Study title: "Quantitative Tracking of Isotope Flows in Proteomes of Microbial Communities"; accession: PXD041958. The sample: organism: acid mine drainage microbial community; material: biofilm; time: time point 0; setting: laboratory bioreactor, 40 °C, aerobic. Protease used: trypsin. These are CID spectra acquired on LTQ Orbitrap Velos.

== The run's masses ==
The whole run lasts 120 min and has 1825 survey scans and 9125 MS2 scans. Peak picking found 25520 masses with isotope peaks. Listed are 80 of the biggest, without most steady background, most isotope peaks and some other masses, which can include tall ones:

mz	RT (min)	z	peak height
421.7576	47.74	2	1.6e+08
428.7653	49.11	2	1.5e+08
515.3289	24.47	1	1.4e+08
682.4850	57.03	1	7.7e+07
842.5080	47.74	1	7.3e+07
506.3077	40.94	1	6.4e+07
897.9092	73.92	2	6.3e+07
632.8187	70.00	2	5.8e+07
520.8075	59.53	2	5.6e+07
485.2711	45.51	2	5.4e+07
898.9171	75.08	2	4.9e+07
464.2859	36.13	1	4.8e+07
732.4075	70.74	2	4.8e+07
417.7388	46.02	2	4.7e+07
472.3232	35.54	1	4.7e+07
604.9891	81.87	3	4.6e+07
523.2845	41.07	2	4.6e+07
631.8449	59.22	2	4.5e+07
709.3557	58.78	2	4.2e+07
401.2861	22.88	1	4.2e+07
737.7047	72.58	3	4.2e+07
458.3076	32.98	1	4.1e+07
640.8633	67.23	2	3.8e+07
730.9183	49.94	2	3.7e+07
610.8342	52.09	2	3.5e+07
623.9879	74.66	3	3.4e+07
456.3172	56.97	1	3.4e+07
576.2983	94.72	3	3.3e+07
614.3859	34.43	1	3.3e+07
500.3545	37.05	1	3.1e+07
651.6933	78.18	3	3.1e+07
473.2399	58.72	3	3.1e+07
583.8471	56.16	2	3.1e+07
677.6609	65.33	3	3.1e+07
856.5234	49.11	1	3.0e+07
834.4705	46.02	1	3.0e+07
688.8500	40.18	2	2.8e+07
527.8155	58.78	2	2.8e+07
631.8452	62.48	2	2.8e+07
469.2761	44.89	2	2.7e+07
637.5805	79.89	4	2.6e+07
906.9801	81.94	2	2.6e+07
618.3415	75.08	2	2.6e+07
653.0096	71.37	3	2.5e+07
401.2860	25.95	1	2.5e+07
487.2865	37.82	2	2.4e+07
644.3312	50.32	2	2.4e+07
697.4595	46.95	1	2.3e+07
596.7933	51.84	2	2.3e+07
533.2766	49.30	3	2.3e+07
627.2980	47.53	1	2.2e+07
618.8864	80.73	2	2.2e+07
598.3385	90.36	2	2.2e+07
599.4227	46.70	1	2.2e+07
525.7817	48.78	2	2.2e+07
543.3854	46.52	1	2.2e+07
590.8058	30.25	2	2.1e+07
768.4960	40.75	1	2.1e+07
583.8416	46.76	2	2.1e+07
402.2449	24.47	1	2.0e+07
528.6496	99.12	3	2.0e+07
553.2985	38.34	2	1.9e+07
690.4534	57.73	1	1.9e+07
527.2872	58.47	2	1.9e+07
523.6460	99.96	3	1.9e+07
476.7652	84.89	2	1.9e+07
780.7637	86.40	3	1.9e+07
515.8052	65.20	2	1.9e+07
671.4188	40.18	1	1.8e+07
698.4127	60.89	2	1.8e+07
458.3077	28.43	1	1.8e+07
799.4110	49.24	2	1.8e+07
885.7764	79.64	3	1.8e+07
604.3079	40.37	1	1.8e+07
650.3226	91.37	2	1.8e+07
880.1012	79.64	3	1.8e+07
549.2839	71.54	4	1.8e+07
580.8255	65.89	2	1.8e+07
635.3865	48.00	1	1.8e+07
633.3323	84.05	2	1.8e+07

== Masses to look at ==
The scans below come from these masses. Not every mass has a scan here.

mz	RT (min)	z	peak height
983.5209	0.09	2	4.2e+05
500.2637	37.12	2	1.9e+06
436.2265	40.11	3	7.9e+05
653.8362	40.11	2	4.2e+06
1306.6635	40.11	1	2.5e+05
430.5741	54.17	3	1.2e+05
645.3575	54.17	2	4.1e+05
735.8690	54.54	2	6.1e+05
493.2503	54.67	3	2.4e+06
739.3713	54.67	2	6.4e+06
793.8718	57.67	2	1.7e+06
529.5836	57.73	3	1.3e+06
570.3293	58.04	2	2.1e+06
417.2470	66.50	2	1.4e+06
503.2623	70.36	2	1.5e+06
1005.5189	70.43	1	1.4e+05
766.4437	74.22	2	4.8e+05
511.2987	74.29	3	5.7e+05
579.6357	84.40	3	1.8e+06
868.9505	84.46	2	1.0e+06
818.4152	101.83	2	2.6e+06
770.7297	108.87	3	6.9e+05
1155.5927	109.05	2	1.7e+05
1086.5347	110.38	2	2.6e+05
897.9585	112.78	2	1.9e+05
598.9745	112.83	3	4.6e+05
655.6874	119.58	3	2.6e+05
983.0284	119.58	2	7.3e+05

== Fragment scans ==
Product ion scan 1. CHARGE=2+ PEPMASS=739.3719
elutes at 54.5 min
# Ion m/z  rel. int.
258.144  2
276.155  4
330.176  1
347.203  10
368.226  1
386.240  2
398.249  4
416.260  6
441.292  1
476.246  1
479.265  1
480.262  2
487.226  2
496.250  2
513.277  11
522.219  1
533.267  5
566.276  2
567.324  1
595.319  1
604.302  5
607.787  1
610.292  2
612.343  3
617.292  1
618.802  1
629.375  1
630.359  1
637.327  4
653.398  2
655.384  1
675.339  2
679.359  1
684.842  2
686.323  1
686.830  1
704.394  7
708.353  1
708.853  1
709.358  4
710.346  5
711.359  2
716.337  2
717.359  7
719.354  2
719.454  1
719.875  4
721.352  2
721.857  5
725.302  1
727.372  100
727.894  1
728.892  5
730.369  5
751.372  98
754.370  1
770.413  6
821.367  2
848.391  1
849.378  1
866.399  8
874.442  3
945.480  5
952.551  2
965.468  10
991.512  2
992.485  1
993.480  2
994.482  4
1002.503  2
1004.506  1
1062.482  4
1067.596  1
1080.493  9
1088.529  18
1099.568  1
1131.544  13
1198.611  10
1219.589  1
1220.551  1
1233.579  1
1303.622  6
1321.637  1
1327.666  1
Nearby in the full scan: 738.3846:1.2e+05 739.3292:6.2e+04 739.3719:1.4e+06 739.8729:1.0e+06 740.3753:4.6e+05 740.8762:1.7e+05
Peak assignments: 347.203 = y3, 476.246 = y4, 533.267 = y5, 604.302 = y6, 751.372 = y7, 866.399 = y8, 965.468 = y9, 1080.493 = y10, 618.802 = y11^2, 675.339 = y12^2, 398.249 = b4, 513.277 = b5, 612.343 = b6, 727.372 = b7, 874.442 = b8, 945.480 = b9, 1002.503 = b10, 1131.544 = b11, 566.276 = b11^2, 1303.622 = b13, 330.176 = y3-NH3, 848.391 = y8-H2O, 849.378 = y8-NH3, 1062.482 = y10-H2O, 610.292 = y11-NH3^2, 496.250 = b5-NH3, 595.319 = b6-NH3, 709.358 = b7-H2O, 710.346 = b7-NH3, 607.787 = b12-H2O^2, 730.369 = precursor-H2O^2
Sequences that fit:
- AGIRDVDFAGETAR: 0.99

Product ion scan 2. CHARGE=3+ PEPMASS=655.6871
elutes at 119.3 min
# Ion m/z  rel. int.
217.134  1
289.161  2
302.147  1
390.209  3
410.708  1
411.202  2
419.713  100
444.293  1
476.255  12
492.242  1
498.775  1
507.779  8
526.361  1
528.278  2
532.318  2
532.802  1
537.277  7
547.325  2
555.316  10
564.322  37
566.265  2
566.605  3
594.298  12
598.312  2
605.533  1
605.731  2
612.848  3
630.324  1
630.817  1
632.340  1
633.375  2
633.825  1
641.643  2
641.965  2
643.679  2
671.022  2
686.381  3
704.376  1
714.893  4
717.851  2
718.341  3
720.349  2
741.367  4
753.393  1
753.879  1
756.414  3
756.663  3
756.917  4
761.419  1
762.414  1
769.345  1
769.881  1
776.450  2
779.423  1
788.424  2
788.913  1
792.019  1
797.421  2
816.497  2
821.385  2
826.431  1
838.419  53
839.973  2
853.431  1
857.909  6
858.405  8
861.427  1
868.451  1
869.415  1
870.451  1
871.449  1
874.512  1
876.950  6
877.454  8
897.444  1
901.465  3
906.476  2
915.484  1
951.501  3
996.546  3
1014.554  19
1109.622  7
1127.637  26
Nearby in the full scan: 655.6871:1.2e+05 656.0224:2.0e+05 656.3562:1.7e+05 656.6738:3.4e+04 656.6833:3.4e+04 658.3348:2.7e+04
Peak assignments: 289.161 = y2, 390.209 = y3, 537.277 = y4, 594.298 = y5, 741.367 = y6, 838.419 = y7, 419.713 = y7^2, 951.501 = y8, 476.255 = y8^2, 532.802 = y9^2, 598.312 = y10^2, 720.349 = y12^2, 769.881 = y13^2, 826.431 = y14^2, 876.950 = y15^2, 526.361 = b5, 901.465 = b8, 1014.554 = b9, 1127.637 = b10, 821.385 = y7-NH3, 410.708 = y7-H2O^2, 411.202 = y7-NH3^2, 996.546 = b9-H2O, 1109.622 = b10-H2O, 302.147 = int(PFG), 877.454 = y15^2 M+1
Sequences that fit:
- VLTLVDEMLLPFGFTNR: 0.99

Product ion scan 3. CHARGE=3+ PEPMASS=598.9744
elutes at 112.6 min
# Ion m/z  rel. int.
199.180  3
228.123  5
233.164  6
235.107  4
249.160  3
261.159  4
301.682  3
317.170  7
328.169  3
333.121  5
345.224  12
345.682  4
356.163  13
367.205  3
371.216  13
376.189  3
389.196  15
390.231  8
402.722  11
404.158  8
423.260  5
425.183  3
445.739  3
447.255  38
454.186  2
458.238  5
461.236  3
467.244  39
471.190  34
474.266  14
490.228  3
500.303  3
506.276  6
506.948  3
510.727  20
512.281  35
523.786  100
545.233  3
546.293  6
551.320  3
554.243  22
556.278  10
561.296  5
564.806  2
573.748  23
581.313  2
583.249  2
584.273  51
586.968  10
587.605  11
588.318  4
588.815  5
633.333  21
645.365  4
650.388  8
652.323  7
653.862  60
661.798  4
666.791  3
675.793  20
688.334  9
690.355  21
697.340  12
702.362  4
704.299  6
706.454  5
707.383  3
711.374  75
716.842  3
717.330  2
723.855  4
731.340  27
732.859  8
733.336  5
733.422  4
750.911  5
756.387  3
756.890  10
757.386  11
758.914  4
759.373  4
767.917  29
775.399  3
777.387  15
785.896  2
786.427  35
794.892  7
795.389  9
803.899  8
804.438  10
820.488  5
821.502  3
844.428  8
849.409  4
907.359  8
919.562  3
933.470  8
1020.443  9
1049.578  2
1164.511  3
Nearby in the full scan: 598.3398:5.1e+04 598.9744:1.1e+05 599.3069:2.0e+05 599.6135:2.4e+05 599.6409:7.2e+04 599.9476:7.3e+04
Peak assignments: 345.224 = y3, 474.266 = y4, 301.682 = y5^2, 367.205 = y6^2, 804.438 = y7, 402.722 = y7^2, 467.244 = y8^2, 523.786 = y9^2, 653.862 = y11^2, 711.374 = y12^2, 767.917 = y13^2, 512.281 = y13^3, 786.427 = y7-H2O, 458.238 = y8-H2O^2, 588.318 = y10-H2O^2, 758.914 = y13-H2O^2, 356.163 = b3-H2O, 471.190 = b4-H2O, 584.273 = b5-H2O, 731.340 = b6-H2O, 844.428 = b7-H2O, 652.323 = b11-H2O^2, 716.842 = b12-H2O^2, 717.330 = b12-NH3^2, 233.164 = int(LF-CO), 261.159 = int(LF), 376.189 = int(DLF), 461.236 = int(FLEA), 588.815 = y10-H2O^2 M+1
Sequences that fit:
- EMLDLFLEAMKEGLR: 0.99

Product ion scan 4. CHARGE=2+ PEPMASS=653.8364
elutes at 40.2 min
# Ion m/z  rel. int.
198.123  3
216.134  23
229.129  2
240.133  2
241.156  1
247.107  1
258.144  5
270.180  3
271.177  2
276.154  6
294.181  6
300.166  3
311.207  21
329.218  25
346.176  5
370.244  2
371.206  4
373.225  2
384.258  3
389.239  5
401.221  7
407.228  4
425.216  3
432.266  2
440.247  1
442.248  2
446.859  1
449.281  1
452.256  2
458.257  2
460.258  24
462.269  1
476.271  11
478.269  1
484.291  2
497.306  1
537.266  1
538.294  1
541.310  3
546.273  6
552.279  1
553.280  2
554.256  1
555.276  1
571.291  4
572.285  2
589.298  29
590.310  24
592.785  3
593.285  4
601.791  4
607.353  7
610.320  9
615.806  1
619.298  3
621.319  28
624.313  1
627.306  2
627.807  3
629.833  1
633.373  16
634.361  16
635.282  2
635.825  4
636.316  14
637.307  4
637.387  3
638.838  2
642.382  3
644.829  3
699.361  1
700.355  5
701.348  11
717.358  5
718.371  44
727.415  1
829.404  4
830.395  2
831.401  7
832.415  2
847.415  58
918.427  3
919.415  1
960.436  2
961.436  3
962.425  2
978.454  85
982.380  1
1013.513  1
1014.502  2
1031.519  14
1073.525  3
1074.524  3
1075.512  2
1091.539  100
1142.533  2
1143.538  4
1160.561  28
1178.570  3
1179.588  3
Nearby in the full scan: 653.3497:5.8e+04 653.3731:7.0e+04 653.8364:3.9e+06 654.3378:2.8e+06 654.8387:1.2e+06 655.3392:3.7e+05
Peak assignments: 276.154 = y2, 389.239 = y3, 476.271 = y4, 590.310 = y5, 718.371 = y6, 847.415 = y7, 978.454 = y8, 1091.539 = y9, 546.273 = y9^2, 610.320 = y10^2, 216.134 = b2, 329.218 = b3, 460.258 = b4, 589.298 = b5, 717.358 = b6, 831.401 = b7, 918.427 = b8, 1031.519 = b9, 1160.561 = b10, 258.144 = y2-H2O, 458.257 = y4-H2O, 700.355 = y6-H2O, 701.348 = y6-NH3, 829.404 = y7-H2O, 830.395 = y7-NH3, 960.436 = y8-H2O, 961.436 = y8-NH3, 1073.525 = y9-H2O, 537.266 = y9-H2O^2, 198.123 = b2-H2O, 311.207 = b3-H2O, 442.248 = b4-H2O, 571.291 = b5-H2O, 1013.513 = b9-H2O, 1143.538 = b10-NH3, 432.266 = a4, 644.829 = precursor-H2O^2, 373.225 = int(KLM), 1074.524 = y9-H2O M+1
Sequences that fit:
- SKLMEQNSLEK: 0.99

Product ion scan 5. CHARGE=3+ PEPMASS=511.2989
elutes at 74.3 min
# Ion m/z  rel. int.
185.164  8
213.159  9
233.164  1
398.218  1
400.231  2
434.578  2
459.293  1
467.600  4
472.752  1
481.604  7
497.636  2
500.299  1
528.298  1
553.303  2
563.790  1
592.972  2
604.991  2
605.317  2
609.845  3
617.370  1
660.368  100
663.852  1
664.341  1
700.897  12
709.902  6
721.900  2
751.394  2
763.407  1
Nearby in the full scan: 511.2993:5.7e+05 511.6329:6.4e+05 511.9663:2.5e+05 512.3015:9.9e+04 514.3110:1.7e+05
Peak assignments: 459.293 = y4, 553.303 = y9^2, 609.845 = y10^2, 660.368 = y11^2, 709.902 = y12^2, 213.159 = b2, 700.897 = y12-H2O^2, 398.218 = b7-H2O^2, 528.298 = b9-H2O^2, 185.164 = a2
Sequences that fit:
- IVTLDRDFIQIAK: 0.90

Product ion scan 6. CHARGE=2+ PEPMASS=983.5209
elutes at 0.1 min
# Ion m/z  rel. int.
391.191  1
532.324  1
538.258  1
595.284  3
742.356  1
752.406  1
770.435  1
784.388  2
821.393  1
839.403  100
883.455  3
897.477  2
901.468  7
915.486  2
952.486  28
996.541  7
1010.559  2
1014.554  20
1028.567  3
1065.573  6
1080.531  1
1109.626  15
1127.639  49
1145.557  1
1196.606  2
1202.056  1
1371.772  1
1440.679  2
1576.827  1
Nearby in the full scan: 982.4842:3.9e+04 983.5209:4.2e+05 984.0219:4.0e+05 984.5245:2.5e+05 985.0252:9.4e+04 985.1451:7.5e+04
Against scan 2, this peptide measures about 0.99 Da heavier. Shared peaks include that scan's b8, b9 and b10. Moved by the same mass: scan 2's y3 to 391.191, y4 to 538.258, y5 to 595.284, y6 to 742.356, y7 to 839.403.
Peak assignments: 391.191 = y3, 538.258 = y4, 595.284 = y5, 742.356 = y6, 839.403 = y7, 952.486 = y8, 1065.573 = y9, 1196.606 = y10, 1440.679 = y12, 770.435 = b7, 901.468 = b8, 1014.554 = b9, 1127.639 = b10, 1371.772 = b12, 821.393 = y7-H2O, 883.455 = b8-H2O, 996.541 = b9-H2O, 1109.626 = b10-H2O
Sequences that fit:
- VLTLVDEMLLPFGFTN[+0.9840]R: 0.95

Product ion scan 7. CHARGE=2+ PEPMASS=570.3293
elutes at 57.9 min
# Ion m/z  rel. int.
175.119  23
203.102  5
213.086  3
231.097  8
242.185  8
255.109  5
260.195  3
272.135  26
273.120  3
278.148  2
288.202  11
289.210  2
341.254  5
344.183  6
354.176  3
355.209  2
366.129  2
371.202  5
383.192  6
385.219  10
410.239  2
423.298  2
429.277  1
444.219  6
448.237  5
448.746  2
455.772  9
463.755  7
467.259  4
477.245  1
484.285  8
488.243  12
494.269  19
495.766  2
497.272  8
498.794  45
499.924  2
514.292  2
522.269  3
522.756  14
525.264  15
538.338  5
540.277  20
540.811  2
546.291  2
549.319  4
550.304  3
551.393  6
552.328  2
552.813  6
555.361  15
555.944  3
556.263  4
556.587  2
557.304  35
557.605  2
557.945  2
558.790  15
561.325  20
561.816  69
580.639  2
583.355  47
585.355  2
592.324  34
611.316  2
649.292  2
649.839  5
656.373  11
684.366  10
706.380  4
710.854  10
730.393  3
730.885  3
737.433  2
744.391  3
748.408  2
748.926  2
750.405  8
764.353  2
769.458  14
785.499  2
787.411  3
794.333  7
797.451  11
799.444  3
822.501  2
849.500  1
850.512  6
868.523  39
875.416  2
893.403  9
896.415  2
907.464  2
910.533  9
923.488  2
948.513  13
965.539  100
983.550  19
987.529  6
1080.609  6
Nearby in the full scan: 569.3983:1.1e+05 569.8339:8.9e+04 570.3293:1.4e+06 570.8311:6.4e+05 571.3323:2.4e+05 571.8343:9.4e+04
Peak assignments: 175.119 = y1, 557.304 = y5, 656.373 = y6, 769.458 = y7, 868.523 = y8, 983.550 = y9, 272.135 = b2, 371.202 = b3, 484.285 = b4, 583.355 = b5, 737.433 = b7, 850.512 = b8, 965.539 = b9, 273.120 = y2-NH3, 385.219 = y3-H2O, 540.277 = y5-NH3, 255.109 = b2-NH3, 354.176 = b3-NH3, 467.259 = b4-NH3, 948.513 = b9-NH3, 555.361 = a5, 561.325 = precursor-H2O^2, 561.816 = precursor-NH3^2, 383.192 = int(PGLN[+0.9840])
Sequences that fit:
- RDVLVPGLN[+0.9840]R: 0.99

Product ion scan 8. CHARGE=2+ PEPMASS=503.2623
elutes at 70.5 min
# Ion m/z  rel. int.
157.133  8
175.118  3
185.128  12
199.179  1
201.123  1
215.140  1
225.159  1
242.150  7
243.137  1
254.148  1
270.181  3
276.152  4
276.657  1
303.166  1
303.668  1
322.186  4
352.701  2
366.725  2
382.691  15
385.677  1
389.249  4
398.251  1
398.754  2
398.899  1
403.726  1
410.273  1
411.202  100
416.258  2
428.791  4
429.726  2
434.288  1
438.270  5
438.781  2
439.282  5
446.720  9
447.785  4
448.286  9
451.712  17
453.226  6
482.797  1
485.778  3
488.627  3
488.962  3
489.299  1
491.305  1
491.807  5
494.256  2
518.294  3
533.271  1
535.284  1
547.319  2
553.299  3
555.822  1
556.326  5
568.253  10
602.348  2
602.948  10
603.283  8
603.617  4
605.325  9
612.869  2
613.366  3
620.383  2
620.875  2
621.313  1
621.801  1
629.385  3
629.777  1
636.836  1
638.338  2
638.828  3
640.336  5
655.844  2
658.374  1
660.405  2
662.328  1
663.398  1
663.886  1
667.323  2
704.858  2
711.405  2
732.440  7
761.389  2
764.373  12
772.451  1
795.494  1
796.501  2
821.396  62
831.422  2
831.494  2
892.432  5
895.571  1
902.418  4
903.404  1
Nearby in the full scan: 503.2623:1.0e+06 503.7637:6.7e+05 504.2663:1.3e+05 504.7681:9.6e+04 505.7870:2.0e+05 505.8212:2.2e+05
Peak assignments: 175.118 = y1, 322.186 = y2, 453.226 = y3, 568.253 = y4, 667.323 = y5, 764.373 = y6, 382.691 = y6^2, 821.396 = y7, 411.202 = y7^2, 892.432 = y8, 446.720 = y8^2, 185.128 = b2, 242.150 = b3, 438.270 = b5, 553.299 = b6, 535.284 = b6-H2O, 157.133 = a2, 410.273 = a5, 494.256 = precursor-H2O^2, 254.148 = int(GPV)
Sequences that fit:
- LAGPVDMFR: 0.99

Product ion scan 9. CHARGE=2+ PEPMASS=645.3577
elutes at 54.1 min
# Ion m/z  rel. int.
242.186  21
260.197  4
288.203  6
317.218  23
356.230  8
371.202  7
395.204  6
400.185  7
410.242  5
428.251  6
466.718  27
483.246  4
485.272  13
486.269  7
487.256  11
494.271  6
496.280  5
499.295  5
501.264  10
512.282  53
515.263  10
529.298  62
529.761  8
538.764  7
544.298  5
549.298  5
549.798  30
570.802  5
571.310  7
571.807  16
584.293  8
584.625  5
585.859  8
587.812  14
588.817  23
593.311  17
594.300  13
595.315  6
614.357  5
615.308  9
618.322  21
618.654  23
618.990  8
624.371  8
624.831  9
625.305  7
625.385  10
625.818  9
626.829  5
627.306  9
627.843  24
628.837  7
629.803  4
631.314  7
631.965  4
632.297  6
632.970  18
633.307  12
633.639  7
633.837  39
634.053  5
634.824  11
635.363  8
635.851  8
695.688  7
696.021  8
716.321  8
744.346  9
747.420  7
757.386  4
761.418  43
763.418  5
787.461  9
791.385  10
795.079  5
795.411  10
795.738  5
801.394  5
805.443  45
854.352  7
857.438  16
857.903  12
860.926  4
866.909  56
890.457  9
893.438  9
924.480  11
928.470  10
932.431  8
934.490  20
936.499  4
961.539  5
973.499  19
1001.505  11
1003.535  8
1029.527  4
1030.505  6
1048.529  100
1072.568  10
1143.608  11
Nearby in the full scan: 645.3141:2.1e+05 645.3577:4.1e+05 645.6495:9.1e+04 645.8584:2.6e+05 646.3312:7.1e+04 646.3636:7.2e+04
Peak assignments: 317.218 = y3, 529.298 = y5, 805.443 = y7, 934.490 = y8, 1048.529 = y9, 588.817 = y10^2, 242.186 = b2, 356.230 = b3, 485.272 = b4, 761.418 = b6, 973.499 = b8, 487.256 = b8^2, 1072.568 = b9, 1143.608 = b10, 624.371 = y6-H2O, 631.314 = b5-NH3
Sequences that fit:
- LKNEYLPDVAK: 0.99

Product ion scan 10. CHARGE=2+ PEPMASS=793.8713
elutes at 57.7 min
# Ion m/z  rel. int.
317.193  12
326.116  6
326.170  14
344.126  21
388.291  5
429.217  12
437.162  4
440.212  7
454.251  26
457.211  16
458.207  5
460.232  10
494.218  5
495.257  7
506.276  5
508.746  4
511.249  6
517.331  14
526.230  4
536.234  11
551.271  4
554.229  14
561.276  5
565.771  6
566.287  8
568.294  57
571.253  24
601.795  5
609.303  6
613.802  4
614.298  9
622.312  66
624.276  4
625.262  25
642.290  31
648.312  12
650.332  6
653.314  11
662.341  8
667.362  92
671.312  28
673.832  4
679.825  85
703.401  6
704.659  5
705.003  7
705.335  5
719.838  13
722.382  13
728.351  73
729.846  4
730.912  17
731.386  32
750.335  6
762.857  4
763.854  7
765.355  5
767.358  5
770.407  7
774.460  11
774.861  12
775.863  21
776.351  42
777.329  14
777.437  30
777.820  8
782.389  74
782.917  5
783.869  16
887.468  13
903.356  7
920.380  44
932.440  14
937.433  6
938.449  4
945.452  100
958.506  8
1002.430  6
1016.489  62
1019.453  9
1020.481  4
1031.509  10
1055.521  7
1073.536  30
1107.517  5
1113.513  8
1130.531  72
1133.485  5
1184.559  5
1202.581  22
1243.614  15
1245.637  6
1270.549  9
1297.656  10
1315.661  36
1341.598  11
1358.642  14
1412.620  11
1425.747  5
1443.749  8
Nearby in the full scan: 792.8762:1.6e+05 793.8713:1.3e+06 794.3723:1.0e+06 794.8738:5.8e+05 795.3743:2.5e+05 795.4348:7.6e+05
Peak assignments: 317.193 = y3, 454.251 = y4, 568.294 = y5, 667.362 = y6, 782.389 = y7, 945.452 = y8, 1016.489 = y9, 508.746 = y9^2, 1130.531 = y10, 565.771 = y10^2, 1243.614 = y11, 622.312 = y11^2, 1358.642 = y12, 679.825 = y12^2, 728.351 = y13^2, 344.126 = b3, 457.211 = b4, 571.253 = b5, 642.290 = b6, 920.380 = b8, 1019.453 = b9, 1133.485 = b10, 1270.549 = b11, 1341.598 = b12, 1412.620 = b13, 551.271 = y5-NH3, 650.332 = y6-NH3, 765.355 = y7-NH3, 1113.513 = y10-NH3, 613.802 = y11-NH3^2, 671.312 = y12-NH3^2, 719.838 = y13-NH3^2, 326.116 = b3-H2O, 554.229 = b5-NH3, 624.276 = b6-H2O, 625.262 = b6-NH3, 903.356 = b8-NH3, 1002.430 = b9-NH3, 429.217 = a4, 614.298 = a6, 326.170 = int(PDL), 440.212 = int(PDLN), 511.249 = int(PDLNA)
Sequences that fit:
- MPDLNAYDVNHAAR: 0.99

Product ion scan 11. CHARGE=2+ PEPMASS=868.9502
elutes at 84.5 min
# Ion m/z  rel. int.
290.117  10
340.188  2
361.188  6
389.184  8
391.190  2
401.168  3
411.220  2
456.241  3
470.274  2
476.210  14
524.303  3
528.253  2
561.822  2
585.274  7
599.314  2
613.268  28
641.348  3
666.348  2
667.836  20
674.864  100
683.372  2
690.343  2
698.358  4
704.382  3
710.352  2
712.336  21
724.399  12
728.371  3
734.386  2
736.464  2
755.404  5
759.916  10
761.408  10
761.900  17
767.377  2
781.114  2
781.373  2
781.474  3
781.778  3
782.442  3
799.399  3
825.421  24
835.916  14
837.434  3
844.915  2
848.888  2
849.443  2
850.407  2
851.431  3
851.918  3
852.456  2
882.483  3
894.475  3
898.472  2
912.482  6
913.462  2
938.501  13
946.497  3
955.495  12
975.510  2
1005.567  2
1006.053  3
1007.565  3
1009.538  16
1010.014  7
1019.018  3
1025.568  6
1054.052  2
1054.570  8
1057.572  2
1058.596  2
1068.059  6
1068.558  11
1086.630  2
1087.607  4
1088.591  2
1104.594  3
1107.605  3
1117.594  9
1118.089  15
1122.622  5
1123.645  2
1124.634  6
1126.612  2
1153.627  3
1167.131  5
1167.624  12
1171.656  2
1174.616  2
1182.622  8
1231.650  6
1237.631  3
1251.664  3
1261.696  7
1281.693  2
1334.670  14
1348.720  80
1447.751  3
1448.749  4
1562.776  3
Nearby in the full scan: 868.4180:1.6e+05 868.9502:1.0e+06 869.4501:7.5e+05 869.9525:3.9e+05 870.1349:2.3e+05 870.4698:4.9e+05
Peak assignments: 476.210 = y4, 613.268 = y5, 712.336 = y6, 825.421 = y7, 938.501 = y8, 1009.538 = y9, 1122.622 = y10, 561.822 = y10^2, 1251.664 = y11, 1348.720 = y12, 674.864 = y12^2, 724.399 = y13^2, 759.916 = y14^2, 290.117 = b3, 389.184 = b4, 728.371 = b7, 799.399 = b8, 912.482 = b9, 1025.568 = b10, 1124.634 = b11, 1261.696 = b12, 1447.751 = b14, 1562.776 = b15, 666.348 = y12-NH3^2, 710.352 = b7-H2O, 894.475 = b9-H2O, 1007.565 = b10-H2O, 361.188 = a4, 340.188 = int(PEL), 411.220 = int(PELA), 524.303 = int(PELAI), 1448.749 = b14 M+1
Sequences that fit:
- SMAVPELAILVHGEDR: 0.99

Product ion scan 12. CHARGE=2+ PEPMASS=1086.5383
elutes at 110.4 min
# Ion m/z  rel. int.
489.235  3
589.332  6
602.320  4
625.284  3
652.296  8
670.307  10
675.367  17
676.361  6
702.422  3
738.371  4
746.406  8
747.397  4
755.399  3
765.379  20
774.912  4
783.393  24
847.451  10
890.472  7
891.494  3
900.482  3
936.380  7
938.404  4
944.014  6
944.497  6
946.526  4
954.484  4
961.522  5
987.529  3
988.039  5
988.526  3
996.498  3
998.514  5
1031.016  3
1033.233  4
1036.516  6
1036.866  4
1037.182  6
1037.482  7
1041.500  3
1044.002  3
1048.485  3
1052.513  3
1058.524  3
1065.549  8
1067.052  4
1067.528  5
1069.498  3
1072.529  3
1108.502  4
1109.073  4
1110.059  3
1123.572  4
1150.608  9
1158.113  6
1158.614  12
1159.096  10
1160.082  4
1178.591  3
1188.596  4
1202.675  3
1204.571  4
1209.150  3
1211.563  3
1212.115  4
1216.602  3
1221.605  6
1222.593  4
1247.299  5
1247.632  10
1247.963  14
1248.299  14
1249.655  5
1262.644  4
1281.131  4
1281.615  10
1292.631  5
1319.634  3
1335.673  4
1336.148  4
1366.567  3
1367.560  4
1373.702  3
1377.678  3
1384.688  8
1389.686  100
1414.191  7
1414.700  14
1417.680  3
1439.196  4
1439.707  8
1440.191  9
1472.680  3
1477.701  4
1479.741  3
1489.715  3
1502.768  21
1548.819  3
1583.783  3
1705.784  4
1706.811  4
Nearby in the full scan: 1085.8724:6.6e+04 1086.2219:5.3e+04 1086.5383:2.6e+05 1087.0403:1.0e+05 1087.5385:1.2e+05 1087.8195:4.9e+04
Peak assignments: 589.332 = y5, 702.422 = y6, 890.472 = y8, 961.522 = y9, 1221.605 = y11, 1292.631 = y12, 1389.686 = y13, 1502.768 = y14, 954.484 = y17^2, 670.307 = b5, 783.393 = b6, 1211.563 = b10, 944.497 = y9-NH3, 1204.571 = y11-NH3, 996.498 = y18-NH3^2, 652.296 = b5-H2O, 765.379 = b6-H2O, 755.399 = a6
Sequences that fit:
- YTYEILPAMEAGMIVLSDR: 0.99

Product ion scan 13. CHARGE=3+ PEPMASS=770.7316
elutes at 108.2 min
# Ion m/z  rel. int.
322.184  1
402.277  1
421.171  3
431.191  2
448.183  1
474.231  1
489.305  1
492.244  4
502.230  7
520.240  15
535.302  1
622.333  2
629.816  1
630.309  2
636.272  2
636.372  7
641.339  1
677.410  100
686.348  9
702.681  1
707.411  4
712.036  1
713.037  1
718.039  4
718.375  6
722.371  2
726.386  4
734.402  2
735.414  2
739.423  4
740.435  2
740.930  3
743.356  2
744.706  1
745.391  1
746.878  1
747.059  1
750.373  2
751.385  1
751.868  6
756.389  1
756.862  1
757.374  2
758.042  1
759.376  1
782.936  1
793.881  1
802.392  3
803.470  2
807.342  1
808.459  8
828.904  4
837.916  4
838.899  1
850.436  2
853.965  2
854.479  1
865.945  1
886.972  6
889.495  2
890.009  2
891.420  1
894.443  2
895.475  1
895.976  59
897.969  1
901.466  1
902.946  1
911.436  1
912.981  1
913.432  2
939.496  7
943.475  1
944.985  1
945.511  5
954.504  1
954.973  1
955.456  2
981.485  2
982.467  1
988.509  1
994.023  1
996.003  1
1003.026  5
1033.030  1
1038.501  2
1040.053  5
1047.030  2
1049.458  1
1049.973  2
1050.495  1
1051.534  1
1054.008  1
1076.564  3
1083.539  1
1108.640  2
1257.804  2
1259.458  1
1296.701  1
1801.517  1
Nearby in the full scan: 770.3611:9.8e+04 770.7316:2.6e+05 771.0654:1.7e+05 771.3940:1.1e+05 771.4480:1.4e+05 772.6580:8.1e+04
Peak assignments: 402.277 = y4, 489.305 = y5, 636.372 = y6, 707.411 = y7, 808.459 = y8, 939.496 = y9, 726.386 = y13^2, 782.936 = y14^2, 895.976 = y16^2, 945.511 = y17^2, 1003.026 = y18^2, 1076.564 = y19^2, 718.039 = y19^3, 421.171 = b4, 520.240 = b5, 629.816 = b11^2, 686.348 = b12^2, 751.868 = b13^2, 802.392 = b14^2, 837.916 = b15^2, 911.436 = b16^2, 954.973 = b17^2, 1047.030 = b19^2, 886.972 = y16-H2O^2, 994.023 = y18-H2O^2, 502.230 = b5-H2O, 743.356 = b13-NH3^2, 793.881 = b14-NH3^2, 828.904 = b15-H2O^2, 902.946 = b16-NH3^2, 981.485 = b18-H2O^2, 1038.501 = b19-NH3^2, 492.244 = a5, 718.375 = y19^3 M+1
Sequences that fit:
- ASFDVPQ[+0.9840]IRENLMTAFSAIAK: 0.95

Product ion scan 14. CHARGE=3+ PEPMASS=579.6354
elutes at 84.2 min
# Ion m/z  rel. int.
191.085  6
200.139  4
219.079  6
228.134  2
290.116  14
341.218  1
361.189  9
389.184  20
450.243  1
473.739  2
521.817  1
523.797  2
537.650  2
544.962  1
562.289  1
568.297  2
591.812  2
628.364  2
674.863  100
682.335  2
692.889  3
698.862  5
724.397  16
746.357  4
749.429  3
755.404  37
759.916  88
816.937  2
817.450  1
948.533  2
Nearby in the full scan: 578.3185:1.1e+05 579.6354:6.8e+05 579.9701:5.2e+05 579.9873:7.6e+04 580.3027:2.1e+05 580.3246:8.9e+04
The same neutral mass as scan 11, in a different charge state and at about the same time. Recurring here: that scan's b3, b4, y12^2 and y14^2.
Peak assignments: 674.863 = y12^2, 759.916 = y14^2, 219.079 = b2, 290.116 = b3, 389.184 = b4, 191.085 = a2, 361.189 = a4
Sequences that fit:
- SMAVPELAILVHGEDR: 0.90

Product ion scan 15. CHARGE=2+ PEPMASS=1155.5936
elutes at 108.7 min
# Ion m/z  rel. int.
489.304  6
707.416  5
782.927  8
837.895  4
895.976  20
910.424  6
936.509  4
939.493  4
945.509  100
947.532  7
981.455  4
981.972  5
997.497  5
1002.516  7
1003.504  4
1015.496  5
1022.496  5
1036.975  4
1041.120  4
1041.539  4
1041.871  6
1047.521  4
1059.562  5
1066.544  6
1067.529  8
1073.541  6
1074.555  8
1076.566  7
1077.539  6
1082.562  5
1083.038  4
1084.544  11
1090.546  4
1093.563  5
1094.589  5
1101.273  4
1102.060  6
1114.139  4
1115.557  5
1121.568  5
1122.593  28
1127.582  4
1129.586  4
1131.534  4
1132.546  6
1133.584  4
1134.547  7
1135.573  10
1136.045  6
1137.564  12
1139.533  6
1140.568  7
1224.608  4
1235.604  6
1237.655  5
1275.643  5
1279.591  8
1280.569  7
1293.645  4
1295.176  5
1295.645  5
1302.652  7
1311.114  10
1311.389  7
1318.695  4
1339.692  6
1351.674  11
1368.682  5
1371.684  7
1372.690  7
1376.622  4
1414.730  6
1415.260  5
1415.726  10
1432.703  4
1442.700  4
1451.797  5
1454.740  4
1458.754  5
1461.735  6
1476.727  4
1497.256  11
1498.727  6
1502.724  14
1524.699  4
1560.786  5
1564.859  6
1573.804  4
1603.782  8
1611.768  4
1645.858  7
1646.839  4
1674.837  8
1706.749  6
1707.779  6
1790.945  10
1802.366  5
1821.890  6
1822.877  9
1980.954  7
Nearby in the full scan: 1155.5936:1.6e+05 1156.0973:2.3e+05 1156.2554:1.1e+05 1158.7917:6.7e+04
Same neutral mass as scan 13, in a different charge state and at about the same time. The peaks in common include that scan's y5, y7, y9, y14^2, y16^2, y17^2 and y19^2.
Peak assignments: 489.304 = y5, 707.416 = y7, 939.493 = y9, 1295.645 = y12, 1564.859 = y14, 782.927 = y14^2, 1790.945 = y16, 895.976 = y16^2, 945.509 = y17^2, 1076.566 = y19^2, 1371.684 = b12, 1502.724 = b13, 1603.782 = b14, 1674.837 = b15, 837.895 = b15^2, 1821.890 = b16, 1082.562 = b20^2, 936.509 = y17-H2O^2, 997.497 = b9-H2O, 981.972 = b18-NH3^2, 1073.541 = b20-H2O^2, 1372.690 = b12 M+1
Sequences that fit:
- ASFDVPQ[+0.9840]IRENLMTAFSAIAK: 0.98

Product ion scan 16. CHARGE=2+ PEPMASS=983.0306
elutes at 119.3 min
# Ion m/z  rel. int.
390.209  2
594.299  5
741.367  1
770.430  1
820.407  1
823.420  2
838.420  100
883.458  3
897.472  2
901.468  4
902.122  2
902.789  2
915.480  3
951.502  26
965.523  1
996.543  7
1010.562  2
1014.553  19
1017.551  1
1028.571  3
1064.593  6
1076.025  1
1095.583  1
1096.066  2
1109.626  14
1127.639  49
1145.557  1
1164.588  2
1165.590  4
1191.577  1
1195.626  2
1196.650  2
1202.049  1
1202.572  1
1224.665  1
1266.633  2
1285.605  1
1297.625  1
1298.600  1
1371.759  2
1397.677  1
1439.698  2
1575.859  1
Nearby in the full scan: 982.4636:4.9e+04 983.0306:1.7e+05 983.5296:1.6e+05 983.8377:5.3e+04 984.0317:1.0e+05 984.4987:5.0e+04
Same neutral mass as scan 2, in a different charge state and at about the same time. The peaks in common include scan 2's b8, b9, b10, y3, y5, y6, y7 and y8.
Peak assignments: 390.209 = y3, 594.299 = y5, 741.367 = y6, 838.420 = y7, 951.502 = y8, 1064.593 = y9, 1195.626 = y10, 1439.698 = y12, 770.430 = b7, 901.468 = b8, 1014.553 = b9, 1127.639 = b10, 1371.759 = b12, 1575.859 = b14, 820.407 = y7-H2O, 883.458 = b8-H2O, 996.543 = b9-H2O, 1109.626 = b10-H2O
Sequences that fit:
- VLTLVDEMLLPFGFTNR: 0.99

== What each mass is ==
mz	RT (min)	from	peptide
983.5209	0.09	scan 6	VLTLVDEMLLPFGFTN[+0.9840]R
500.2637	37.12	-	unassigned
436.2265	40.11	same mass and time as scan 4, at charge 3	SKLMEQNSLEK
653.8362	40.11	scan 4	SKLMEQNSLEK
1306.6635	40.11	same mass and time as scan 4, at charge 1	SKLMEQNSLEK
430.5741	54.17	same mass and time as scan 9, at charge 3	LKNEYLPDVAK
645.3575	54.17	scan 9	LKNEYLPDVAK
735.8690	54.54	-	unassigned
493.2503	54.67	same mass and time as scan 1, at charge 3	AGIRDVDFAGETAR
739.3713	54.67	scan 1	AGIRDVDFAGETAR
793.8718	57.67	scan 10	MPDLNAYDVNHAAR
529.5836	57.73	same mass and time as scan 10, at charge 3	MPDLNAYDVNHAAR
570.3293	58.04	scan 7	RDVLVPGLN[+0.9840]R
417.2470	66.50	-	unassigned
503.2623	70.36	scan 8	LAGPVDMFR
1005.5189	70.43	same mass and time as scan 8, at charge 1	LAGPVDMFR
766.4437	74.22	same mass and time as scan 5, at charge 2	IVTLDRDFIQIAK
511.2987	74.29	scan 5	IVTLDRDFIQIAK
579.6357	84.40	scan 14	SMAVPELAILVHGEDR
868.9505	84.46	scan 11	SMAVPELAILVHGEDR
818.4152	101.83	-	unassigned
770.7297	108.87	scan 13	ASFDVPQ[+0.9840]IRENLMTAFSAIAK
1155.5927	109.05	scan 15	ASFDVPQ[+0.9840]IRENLMTAFSAIAK
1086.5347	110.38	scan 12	YTYEILPAMEAGMIVLSDR
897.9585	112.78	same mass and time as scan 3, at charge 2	EMLDLFLEAMKEGLR
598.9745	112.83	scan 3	EMLDLFLEAMKEGLR
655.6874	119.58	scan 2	VLTLVDEMLLPFGFTNR
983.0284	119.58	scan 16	VLTLVDEMLLPFGFTNR